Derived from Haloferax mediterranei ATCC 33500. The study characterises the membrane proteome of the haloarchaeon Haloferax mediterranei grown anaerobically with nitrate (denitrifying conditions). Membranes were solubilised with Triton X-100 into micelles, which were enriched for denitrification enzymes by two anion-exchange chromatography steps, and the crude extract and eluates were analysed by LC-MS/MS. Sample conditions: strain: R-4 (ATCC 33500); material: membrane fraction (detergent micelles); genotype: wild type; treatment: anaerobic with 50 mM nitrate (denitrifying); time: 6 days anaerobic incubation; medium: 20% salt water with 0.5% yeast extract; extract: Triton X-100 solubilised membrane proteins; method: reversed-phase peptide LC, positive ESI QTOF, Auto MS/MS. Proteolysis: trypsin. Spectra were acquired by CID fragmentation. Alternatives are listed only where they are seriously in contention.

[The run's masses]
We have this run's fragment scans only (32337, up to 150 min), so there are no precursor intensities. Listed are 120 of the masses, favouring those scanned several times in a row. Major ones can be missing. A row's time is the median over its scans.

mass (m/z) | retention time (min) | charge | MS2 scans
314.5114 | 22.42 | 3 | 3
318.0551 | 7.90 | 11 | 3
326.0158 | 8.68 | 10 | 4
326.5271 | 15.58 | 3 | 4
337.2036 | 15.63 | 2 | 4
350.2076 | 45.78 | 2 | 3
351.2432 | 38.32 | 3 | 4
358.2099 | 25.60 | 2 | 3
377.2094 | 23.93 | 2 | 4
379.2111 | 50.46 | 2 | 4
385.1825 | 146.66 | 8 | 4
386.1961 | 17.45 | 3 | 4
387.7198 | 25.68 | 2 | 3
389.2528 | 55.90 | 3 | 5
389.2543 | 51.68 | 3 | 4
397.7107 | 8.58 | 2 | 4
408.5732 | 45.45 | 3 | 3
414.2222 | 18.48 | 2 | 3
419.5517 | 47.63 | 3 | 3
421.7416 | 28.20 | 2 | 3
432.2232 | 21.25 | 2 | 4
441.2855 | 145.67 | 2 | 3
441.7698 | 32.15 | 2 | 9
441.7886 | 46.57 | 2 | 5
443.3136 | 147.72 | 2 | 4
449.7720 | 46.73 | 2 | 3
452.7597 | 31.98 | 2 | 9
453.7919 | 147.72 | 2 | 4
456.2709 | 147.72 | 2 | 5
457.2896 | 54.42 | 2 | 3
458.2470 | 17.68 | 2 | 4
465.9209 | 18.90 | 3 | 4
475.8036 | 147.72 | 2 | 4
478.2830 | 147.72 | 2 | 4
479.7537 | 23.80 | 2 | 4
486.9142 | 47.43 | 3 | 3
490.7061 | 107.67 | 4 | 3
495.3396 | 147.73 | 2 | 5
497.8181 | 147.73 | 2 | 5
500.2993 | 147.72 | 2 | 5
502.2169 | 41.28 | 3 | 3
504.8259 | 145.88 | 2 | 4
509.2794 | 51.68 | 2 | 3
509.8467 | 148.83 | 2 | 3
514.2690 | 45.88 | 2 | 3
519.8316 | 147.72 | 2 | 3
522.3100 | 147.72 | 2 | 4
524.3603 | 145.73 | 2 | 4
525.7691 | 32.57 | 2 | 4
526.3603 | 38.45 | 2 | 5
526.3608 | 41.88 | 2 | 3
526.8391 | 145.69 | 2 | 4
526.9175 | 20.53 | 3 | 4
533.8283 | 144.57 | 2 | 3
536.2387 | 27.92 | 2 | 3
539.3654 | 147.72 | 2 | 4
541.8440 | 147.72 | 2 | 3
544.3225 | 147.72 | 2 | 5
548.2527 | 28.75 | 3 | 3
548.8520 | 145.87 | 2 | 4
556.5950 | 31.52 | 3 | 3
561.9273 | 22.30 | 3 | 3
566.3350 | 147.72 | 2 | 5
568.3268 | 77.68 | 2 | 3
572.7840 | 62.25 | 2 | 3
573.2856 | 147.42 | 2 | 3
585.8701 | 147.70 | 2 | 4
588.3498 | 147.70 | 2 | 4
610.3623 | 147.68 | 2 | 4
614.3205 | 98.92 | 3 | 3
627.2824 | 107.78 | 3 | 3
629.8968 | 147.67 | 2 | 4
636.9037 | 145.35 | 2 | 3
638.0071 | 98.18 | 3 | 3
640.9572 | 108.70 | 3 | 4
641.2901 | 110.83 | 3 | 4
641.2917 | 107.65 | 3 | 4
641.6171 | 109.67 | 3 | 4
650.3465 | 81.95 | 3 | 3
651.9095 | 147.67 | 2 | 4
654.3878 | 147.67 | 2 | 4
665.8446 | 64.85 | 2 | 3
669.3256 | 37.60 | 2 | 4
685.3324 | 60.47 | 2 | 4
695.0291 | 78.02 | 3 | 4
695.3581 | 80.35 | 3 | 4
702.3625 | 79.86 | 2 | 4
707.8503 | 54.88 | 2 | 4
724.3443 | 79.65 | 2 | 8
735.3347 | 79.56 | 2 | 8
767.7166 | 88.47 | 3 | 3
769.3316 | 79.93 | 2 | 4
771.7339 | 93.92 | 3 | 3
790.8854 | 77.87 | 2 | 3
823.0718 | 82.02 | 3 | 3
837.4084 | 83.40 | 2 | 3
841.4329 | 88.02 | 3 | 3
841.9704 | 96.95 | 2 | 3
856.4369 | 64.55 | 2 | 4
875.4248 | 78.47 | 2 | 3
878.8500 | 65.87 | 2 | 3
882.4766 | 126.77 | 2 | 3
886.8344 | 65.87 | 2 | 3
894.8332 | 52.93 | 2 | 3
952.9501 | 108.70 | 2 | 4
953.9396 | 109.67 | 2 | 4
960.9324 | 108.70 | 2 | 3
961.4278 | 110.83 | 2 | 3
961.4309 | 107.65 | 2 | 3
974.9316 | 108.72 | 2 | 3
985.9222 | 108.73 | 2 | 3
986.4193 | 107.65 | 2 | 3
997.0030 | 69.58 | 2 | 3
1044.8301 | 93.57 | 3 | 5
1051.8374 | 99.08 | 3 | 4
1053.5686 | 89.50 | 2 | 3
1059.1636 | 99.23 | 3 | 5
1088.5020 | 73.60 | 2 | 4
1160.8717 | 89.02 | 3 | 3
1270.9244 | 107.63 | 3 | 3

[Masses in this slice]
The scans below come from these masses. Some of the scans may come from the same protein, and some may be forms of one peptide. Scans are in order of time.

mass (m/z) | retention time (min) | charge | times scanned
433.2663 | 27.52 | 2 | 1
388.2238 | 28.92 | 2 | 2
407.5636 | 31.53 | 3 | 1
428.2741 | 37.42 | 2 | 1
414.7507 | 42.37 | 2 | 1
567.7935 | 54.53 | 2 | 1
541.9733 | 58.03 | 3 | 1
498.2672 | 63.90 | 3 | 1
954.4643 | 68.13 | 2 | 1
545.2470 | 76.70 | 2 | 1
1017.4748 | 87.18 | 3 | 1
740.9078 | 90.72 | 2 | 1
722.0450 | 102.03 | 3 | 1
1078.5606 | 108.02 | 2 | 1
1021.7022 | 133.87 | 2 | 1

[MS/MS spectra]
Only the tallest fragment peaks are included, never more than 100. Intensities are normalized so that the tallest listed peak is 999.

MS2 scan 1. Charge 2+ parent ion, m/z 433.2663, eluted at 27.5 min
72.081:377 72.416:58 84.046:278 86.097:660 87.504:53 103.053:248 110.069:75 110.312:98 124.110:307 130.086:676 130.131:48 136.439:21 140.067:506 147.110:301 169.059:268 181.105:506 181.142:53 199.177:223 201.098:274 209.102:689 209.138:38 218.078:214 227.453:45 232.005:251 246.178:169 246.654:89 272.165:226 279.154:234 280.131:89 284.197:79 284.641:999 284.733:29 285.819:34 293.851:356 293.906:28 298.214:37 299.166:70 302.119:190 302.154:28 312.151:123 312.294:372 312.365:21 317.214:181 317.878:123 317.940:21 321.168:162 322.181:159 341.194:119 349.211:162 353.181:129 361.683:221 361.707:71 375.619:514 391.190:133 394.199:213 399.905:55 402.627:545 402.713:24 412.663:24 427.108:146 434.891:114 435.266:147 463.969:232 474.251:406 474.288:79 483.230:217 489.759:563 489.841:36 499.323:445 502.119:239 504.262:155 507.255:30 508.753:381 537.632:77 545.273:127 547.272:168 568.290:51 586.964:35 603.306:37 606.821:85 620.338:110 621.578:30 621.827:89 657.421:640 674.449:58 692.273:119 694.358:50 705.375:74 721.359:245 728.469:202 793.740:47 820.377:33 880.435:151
Proposed peptide: HALLNAVK
Confidence in the match: very high
Peak labels: b(2) (209.102); y(1)-17 (130.086); imm(L/I) (86.097); y(6) (657.421); a(2) (181.105); imm(V) (72.081); y(1) (147.110); y(3) (317.214); y(2) (246.178); b(3) (322.181); b(4) (435.266); b(6) (620.338); imm(H) (110.069); internal-LNA (299.166)

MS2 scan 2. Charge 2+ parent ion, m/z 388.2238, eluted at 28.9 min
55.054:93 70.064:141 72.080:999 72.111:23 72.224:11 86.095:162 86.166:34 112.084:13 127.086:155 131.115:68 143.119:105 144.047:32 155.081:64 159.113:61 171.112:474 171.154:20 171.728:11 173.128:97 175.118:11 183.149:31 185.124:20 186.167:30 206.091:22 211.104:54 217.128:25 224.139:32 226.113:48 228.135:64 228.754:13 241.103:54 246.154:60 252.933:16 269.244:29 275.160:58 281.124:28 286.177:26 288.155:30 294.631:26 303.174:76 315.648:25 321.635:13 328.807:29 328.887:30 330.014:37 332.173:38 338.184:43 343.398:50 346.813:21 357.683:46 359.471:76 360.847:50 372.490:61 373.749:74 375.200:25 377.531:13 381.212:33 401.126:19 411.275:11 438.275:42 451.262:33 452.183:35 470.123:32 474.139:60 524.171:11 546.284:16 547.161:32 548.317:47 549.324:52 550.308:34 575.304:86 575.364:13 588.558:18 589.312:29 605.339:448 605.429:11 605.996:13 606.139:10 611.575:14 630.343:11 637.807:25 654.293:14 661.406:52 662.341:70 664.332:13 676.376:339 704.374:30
Proposed peptide: VAGPLYR
Confidence in the match: high
Peak labels: imm(V) (72.080); b(2) (171.112); y(5) (605.339); y(6) (676.376); imm(L/I) (86.095); internal-GP-28 (127.086); imm(P) (70.064); a(2) (143.119); y(5)^2+ (303.174); internal-GP (155.081); b(3) (228.135); y(4) (548.317); y(2) (338.184); b(5) (438.275); y(3) (451.262); y(1) (175.118)

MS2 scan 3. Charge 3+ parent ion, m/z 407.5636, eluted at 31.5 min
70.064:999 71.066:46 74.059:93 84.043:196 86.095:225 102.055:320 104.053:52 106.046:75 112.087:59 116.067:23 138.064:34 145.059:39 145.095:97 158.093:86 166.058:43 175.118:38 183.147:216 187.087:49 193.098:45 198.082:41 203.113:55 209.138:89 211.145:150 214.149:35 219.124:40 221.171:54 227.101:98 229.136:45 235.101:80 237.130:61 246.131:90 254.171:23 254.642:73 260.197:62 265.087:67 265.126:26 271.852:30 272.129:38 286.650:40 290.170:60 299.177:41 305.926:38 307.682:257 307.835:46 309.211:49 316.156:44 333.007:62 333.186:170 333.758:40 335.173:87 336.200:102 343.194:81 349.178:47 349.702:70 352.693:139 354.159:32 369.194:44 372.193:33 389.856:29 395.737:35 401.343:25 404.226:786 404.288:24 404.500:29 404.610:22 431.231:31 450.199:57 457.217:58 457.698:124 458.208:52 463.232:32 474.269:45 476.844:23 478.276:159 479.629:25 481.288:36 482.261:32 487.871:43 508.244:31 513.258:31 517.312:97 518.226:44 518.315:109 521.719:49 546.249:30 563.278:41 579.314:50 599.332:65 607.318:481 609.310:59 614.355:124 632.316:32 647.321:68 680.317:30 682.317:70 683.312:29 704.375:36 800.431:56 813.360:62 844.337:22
Proposed peptide: VHVAAEPIATGR
Confidence in the match: very high
Peak labels: imm(P) (70.064); y(4) (404.226); b(6) (607.318); imm(E) (102.055); y(6)^2+ (307.682); imm(L/I) (86.095); internal-PI-28 (183.147); imm(E-18) (84.043); y(3) (333.186); b(5) (478.276); internal-PI (211.145); b(7)^2+ (352.693); y(6) (614.355); b(3) (336.200); internal-EP (227.101); y(5) (517.312); imm(T) (74.059); a(2) (209.138); y(1)-17 (158.093); internal-IATG (343.194); b(2) (237.130); imm(R-17) (112.087); imm(P) iso1 (71.066); y(3)-17 (316.156); y(6)-17^2+ (299.177); b(2)-18 (219.124); y(1) (175.118); b(7) (704.375)

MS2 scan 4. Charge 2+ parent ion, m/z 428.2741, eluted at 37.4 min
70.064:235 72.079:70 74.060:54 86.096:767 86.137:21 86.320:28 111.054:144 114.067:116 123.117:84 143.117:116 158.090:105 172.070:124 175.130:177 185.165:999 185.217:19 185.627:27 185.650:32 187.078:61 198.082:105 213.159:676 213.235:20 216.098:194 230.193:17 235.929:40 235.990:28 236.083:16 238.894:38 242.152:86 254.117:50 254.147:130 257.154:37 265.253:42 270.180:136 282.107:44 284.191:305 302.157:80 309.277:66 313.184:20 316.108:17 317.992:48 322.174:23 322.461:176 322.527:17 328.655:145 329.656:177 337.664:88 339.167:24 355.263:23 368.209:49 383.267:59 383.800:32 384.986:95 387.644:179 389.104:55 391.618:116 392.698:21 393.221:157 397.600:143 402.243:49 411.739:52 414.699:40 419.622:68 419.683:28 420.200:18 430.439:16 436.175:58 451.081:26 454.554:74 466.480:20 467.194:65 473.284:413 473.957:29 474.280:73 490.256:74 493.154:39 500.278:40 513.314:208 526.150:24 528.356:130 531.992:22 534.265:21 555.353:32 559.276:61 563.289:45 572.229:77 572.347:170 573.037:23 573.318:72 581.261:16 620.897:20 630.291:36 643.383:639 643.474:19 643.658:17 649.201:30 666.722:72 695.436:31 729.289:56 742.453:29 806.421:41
Proposed peptide: IVAVAAVGR
Confidence in the match: very high
Peak labels: a(2) (185.165); imm(L/I) (86.096); b(2) (213.159); y(7) (643.383); y(5) (473.284); b(3) (284.191); y(6) (572.347); internal-VAV (270.180); y(1)-17 (158.090); imm(V) (72.079); b(4) (383.267); y(4) (402.243); y(8) (742.453); internal-AVAA (313.184)

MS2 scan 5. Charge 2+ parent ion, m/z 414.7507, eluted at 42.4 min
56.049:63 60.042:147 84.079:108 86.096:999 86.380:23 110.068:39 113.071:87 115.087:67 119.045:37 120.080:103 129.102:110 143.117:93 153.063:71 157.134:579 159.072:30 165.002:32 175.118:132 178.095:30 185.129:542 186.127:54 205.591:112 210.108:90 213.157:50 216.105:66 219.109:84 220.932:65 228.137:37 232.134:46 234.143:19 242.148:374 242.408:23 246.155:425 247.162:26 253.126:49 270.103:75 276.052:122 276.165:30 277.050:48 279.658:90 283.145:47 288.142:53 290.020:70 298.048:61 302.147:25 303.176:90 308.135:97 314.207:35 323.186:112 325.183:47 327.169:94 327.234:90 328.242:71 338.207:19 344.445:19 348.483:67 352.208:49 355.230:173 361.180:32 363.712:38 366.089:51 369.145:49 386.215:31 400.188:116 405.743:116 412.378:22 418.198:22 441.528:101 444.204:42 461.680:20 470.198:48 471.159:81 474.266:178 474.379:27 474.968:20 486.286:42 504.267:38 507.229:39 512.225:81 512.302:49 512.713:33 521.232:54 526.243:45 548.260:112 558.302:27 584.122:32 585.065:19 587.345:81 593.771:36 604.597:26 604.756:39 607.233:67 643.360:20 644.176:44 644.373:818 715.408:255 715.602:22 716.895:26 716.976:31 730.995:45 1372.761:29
Proposed peptide: LAGIIDAR
Confidence in the match: very high
Peak labels: imm(L/I) (86.096); y(6) (644.373); a(2) (157.134); b(2) (185.129); y(2) (246.155); b(3) (242.148); y(7) (715.408); y(4) (474.266); b(4) (355.230); y(1) (175.118); p-18^2+ (405.743); y(5) (587.345); y(3) (361.180)

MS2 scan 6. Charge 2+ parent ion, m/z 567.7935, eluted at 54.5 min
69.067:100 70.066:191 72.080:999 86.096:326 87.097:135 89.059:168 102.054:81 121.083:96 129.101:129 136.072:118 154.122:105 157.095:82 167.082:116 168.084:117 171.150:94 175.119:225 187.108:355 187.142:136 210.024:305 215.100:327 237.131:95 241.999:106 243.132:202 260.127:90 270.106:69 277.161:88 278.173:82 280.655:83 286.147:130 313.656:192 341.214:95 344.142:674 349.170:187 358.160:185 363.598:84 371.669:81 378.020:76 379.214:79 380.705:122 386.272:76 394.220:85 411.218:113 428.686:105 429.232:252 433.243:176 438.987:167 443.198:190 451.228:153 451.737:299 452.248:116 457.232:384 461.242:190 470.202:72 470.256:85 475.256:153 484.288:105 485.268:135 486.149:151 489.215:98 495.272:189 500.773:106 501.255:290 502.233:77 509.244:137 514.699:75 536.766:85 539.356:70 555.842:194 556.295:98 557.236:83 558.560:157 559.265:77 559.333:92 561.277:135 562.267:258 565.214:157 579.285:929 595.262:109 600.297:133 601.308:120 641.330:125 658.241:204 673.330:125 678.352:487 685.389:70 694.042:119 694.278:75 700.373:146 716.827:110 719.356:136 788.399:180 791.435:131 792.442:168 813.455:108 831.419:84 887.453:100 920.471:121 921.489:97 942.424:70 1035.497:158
Proposed peptide: VDELVQFER
Confidence in the match: very high
Peak labels: imm(V) (72.080); y(4) (579.285); b(3) (344.142); y(5) (678.352); b(4) (457.232); a(2) (187.108); b(2) (215.100); imm(L/I) (86.096); y(7)-18^2+ (451.737); y(4)-17 (562.267); a(4) (429.232); y(1) (175.119); internal-DEL (358.160); y(8) (1035.497); y(3) (451.228); y(8)-18^2+ (509.244); y(4)-18 (561.277); y(6) (791.435); y(2)-18 (286.147); y(7) (920.471); b(5) (556.295); internal-LVQ (341.214); internal-ELVQ (470.256); b(7) (831.419); imm(E) (102.054)

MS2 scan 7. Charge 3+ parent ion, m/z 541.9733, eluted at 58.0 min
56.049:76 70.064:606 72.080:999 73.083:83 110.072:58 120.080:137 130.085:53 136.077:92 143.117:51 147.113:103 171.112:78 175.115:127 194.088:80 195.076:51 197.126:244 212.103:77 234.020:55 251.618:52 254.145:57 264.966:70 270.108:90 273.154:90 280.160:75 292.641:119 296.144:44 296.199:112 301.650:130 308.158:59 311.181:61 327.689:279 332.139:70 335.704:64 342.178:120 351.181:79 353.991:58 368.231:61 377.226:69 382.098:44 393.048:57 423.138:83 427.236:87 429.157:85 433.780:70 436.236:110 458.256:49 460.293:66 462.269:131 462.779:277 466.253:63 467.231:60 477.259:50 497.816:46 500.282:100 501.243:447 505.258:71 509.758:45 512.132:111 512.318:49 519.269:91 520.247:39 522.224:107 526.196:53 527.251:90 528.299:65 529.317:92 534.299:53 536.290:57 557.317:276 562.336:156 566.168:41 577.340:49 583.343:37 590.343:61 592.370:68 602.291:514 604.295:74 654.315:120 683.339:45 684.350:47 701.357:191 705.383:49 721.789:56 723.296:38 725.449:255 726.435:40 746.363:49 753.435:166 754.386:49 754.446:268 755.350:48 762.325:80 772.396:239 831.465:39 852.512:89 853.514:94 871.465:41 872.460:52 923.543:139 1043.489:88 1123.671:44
Proposed peptide: FRPGVPVVAVTPNDR
Confidence in the match: very high
Peak labels: imm(V) (72.080); imm(P) (70.064); y(5) (602.291); y(4) (501.243); b(6)^2+ (327.689); b(5) (557.317); a(7) (725.449); y(7) (772.396); y(6) (701.357); b(7) (753.435); b(11)^2+ (562.336); b(9) (923.543); imm(F) (120.080); b(9)^2+ (462.269); y(5)^2+ (301.650); y(6)-18^2+ (342.178); y(5)-18^2+ (292.641); internal-VPV (296.199); y(8)^2+ (436.236); b(8) iso1 (853.514); b(8) (852.512); y(8)-18^2+ (427.236); imm(V) iso1 (73.083); y(3)-17^2+ (194.088); y(6)^2+ (351.181); internal-VA (171.112); internal-PN (212.103); b(7)^2+ (377.226); internal-RPG (311.181); p-17^3+ (536.290); y(10)^2+ (534.299); internal-VA-28 (143.117); y(9)-17^2+ (477.259); y(7)-18 (754.386); b(4) (458.256); y(6)-18 (683.339); b(11) (1123.671); y(8) (871.465)

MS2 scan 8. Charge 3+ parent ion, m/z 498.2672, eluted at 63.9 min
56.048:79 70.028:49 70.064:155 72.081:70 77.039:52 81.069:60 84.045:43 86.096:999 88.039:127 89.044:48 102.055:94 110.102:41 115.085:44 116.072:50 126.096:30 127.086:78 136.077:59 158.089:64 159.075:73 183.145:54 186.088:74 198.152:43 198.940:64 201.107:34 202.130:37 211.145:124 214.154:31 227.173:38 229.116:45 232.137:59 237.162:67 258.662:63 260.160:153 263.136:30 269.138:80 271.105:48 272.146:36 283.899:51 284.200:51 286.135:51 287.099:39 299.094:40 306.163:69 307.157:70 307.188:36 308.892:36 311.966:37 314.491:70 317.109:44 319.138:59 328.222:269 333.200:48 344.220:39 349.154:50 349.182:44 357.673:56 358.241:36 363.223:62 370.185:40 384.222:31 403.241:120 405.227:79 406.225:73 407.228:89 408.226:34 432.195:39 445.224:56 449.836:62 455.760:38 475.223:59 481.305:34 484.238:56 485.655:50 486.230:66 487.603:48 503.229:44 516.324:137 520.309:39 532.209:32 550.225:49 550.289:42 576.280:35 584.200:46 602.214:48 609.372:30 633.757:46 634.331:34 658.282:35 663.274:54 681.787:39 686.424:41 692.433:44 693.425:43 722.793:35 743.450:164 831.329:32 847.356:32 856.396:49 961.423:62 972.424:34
Proposed peptide: NAYSNSLGGLIK(carb)GR
Confidence in the match: high
Peak labels: imm(L/I) (86.096); y(7) (743.450); y(4) (516.324); y(3) (403.241); b(2) (186.088); a(2) (158.089); y(4)^2+ (258.662); imm(Y) (136.077); y(2) (232.137); b(3) (349.154); b(5) (550.225); y(6) (686.424); y(10)-18^2+ (520.309); b(5)-18 (532.209); b(9)-17 (847.356)

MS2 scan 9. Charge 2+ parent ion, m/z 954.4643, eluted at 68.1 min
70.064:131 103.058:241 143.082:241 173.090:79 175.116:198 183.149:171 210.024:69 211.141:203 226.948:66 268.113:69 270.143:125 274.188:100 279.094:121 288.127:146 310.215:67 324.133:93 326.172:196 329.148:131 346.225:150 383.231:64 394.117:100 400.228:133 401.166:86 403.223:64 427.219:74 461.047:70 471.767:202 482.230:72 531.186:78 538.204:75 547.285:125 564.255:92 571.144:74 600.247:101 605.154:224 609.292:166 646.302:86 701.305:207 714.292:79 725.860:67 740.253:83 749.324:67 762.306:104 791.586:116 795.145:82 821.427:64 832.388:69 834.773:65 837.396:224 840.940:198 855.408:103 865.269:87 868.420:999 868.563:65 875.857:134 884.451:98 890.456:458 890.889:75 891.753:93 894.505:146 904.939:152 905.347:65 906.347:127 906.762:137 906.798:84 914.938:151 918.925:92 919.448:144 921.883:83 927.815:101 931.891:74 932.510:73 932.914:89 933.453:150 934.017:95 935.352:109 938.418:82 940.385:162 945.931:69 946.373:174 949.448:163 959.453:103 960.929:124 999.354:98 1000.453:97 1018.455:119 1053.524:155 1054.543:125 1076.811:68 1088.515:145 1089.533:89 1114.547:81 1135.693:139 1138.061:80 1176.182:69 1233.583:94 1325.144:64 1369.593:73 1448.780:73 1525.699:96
Proposed peptide: TAPIDEDIYLETGSEVR
Confidence in the match: very high
Peak labels: y(15)^2+ (868.420); y(8) (890.456); b(8)-18 (837.396); y(1) (175.116); internal-PID (326.172); b(6)-18 (609.292); y(9) (1053.524); imm(P) (70.064); y(5) (547.285); b(3) (270.143); b(9) (1018.455); b(8) (855.408); y(2) (274.188); b(9)-18 (1000.453); y(13) (1525.699); b(2) (173.090); b(4) (383.231); y(3) (403.223)

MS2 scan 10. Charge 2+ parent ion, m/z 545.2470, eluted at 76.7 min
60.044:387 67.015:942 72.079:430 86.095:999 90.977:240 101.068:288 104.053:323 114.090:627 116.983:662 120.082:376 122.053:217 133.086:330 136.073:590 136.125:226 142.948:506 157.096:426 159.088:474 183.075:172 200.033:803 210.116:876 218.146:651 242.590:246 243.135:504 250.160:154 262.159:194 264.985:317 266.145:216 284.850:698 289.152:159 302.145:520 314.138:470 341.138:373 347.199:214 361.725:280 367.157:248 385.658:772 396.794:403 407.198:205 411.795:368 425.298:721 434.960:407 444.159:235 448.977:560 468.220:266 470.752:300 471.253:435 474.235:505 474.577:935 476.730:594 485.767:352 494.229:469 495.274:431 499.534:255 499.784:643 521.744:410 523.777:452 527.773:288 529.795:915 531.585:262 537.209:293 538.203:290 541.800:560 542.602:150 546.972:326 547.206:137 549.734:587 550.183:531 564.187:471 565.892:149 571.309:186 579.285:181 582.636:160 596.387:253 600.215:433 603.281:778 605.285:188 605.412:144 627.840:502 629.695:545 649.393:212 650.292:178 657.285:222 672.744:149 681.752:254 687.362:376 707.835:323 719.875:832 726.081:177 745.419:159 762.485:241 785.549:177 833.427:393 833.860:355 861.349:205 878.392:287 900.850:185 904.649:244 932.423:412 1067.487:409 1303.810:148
Proposed peptide: no reliable match

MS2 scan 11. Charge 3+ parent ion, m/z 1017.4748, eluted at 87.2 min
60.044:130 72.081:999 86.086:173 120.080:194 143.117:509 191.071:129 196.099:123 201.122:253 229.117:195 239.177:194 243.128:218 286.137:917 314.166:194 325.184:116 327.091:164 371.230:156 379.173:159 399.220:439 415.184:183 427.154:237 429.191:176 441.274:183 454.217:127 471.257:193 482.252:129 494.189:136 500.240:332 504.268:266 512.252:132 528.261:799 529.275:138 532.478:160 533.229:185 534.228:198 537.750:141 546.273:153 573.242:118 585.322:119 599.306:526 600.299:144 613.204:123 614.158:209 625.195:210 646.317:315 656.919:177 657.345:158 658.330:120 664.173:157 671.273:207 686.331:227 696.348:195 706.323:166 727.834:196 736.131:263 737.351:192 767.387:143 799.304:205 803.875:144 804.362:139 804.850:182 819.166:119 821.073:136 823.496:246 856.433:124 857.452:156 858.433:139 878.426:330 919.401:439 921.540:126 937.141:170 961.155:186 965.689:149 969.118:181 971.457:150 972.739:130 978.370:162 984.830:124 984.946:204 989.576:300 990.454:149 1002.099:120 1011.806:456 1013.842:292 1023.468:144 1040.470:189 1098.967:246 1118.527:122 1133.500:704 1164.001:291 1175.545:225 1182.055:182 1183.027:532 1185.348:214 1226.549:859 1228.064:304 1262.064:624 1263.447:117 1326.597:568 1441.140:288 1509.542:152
Proposed peptide: VADLEASVADLETERDEAEETASDLESR
Confidence in the match: very high
Peak labels: imm(V) (72.081); b(3) (286.137); y(22)^2+ (1226.549); b(5) (528.261); y(20)^2+ (1133.500); y(23)^2+ (1262.064); y(24)^2+ (1326.597); y(21)^2+ (1183.027); b(6) (599.306); a(2) (143.117); p-17^3+ (1011.806); y(16)^2+ (919.401); b(4) (399.220); y(8) (878.426); b(22)-18^2+ (1164.001); y(4) (504.268); internal-DL-28 (201.122); b(7) (686.331); internal-DL (229.117); y(18)^2+ (1040.470); y(6) (706.323); b(10) (971.457); y(9)-17 (990.454); b(8)-18 (767.387); y(14)^2+ (804.362); imm(S) (60.044); b(9) (856.433); y(3)^2+ (196.099)

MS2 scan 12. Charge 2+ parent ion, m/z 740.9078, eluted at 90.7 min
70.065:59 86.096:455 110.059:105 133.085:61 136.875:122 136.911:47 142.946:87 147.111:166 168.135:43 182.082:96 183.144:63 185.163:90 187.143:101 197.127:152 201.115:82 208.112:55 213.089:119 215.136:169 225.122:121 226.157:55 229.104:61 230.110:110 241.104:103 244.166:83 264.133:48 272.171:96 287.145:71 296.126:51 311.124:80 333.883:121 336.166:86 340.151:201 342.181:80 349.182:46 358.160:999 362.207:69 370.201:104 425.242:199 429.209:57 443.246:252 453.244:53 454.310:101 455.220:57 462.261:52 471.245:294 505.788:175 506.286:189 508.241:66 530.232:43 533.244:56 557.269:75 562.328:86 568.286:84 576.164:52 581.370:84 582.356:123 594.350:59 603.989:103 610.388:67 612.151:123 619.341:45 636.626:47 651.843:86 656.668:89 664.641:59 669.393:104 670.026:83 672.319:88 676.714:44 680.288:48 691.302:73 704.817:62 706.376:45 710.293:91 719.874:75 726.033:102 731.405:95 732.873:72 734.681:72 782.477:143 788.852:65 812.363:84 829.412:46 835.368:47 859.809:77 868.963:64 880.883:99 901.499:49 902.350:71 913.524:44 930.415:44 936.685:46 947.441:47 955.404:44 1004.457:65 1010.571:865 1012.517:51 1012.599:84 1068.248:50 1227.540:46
Proposed peptide: ELDIPMISGAPLPK
Confidence in the match: very high
Peak labels: b(3) (358.160); y(10) (1010.571); imm(L/I) (86.096); b(4) (471.245); b(3)-18 (340.151); y(10)^2+ iso1 (506.286); y(10)^2+ (505.788); a(2) (215.136); y(1) (147.111); y(8) (782.477); y(6) (582.356); b(2)-18 (225.122); y(7) (669.393); y(11)^2+ (562.328); y(2) (244.166); imm(P) (70.065); y(2)-18 (226.157); y(9) (913.524)

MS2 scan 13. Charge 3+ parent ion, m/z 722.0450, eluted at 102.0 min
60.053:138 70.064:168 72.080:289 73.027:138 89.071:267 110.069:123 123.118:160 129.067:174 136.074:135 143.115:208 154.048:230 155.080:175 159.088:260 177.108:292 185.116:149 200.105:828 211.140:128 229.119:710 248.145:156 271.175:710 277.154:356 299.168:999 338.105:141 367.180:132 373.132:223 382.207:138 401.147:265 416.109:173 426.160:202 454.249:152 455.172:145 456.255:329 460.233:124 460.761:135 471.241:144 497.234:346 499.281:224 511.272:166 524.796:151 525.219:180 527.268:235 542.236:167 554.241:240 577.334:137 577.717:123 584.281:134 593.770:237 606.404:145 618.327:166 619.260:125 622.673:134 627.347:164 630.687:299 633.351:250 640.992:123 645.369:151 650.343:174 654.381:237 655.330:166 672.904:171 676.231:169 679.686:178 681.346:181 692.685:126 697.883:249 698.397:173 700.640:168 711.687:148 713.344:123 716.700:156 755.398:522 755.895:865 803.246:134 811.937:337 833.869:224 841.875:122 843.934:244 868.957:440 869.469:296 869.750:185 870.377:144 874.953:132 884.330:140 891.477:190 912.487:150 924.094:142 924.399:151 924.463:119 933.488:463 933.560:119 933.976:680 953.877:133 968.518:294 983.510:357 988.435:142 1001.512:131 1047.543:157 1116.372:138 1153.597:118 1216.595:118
Proposed peptide: AGAVENLDEIIQAAHGVMVAR
Confidence in the match: high
Peak labels: b(4) (299.168); y(14)^2+ iso1 (755.895); b(3) (200.105); a(4) (271.175); y(14)^2+ (755.398); y(17)^2+ (933.488); y(16)^2+ (868.957); y(15)^2+ (811.937); y(9)^2+ (456.255); imm(V) (72.080); y(12)^2+ (633.351); y(13)^2+ (697.883); b(2) (129.067); b(7) (655.330); a(7) (627.347); imm(H) (110.069); y(17)-18^2+ (924.463)

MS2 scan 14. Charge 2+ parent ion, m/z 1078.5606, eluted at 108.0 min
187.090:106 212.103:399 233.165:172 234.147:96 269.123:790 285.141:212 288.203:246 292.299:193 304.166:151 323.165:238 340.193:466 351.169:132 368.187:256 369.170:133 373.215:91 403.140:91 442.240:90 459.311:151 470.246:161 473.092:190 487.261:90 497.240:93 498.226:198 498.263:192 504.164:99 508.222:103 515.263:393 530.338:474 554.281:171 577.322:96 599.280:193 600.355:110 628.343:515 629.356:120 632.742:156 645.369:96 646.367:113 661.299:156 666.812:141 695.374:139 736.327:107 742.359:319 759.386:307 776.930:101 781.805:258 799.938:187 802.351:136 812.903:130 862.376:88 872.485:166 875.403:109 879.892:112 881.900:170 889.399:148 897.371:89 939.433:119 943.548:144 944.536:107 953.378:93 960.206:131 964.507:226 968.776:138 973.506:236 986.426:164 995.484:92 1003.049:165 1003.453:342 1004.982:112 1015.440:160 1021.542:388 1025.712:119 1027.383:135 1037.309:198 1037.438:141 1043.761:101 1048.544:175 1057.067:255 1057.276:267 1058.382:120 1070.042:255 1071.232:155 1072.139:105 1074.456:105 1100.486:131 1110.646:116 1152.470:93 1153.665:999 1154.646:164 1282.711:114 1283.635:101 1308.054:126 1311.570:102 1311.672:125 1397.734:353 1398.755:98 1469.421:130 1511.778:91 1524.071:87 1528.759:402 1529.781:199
Proposed peptide: unassigned

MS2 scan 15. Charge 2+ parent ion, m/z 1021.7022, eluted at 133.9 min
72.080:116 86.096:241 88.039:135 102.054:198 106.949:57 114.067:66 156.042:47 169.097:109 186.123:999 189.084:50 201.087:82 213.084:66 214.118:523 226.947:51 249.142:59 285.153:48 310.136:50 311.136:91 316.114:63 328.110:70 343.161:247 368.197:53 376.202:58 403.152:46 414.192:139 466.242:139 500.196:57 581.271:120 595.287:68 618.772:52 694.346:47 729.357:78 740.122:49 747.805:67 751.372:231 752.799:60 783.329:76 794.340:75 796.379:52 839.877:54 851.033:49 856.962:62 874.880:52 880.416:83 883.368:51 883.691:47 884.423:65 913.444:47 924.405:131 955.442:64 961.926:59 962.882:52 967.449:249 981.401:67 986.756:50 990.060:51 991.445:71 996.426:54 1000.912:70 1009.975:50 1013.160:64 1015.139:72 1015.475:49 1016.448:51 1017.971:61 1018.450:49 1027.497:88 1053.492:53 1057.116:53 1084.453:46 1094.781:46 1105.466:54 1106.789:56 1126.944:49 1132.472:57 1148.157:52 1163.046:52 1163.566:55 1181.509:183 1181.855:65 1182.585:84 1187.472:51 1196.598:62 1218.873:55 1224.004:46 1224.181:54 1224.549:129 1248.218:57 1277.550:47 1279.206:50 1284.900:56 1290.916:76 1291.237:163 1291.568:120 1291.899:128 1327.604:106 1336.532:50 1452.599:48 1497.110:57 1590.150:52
Proposed peptide: none found

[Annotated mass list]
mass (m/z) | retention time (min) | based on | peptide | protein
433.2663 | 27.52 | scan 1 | HALLNAVK | gltX
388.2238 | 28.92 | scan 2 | VAGPLYR | pyk
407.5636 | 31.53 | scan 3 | VHVAAEPIATGR | pyk
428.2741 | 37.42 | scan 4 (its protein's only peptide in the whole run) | IVAVAAVGR | Membrane protein (I3R343) (rests on one peptide)
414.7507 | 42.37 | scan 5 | LAGIIDAR | pyk
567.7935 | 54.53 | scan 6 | VDELVQFER | gltX
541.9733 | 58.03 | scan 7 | FRPGVPVVAVTPNDR | pyk
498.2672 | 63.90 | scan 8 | NAYSNSLGGLIK(carb)GR | hcpH
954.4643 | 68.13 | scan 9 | TAPIDEDIYLETGSEVR | pyk
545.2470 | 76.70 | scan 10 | unassigned | -
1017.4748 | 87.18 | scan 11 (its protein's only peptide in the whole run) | VADLEASVADLETERDEAEETASDLESR | grpE (rests on one peptide)
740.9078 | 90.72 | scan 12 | ELDIPMISGAPLPK | pyk
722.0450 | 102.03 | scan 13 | AGAVENLDEIIQAAHGVMVAR | pyk
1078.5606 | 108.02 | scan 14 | unassigned | -
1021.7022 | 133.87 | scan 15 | unassigned | -

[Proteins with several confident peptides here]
- Scans 1 and 6: 2 peptides of Glutamate--tRNA ligase (gltX, I3R853). These scans cover residues 16-23 and 541-549 of its 570 residues.
- Scans 2, 3, 5, 7, 9, 12 and 13: 7 peptides of Pyruvate kinase (pyk, I3R2N6). These scans cover residues 74-90, 217-237, 386-400, 466-477, 484-490, 522-529 and 542-555 of its 585 residues.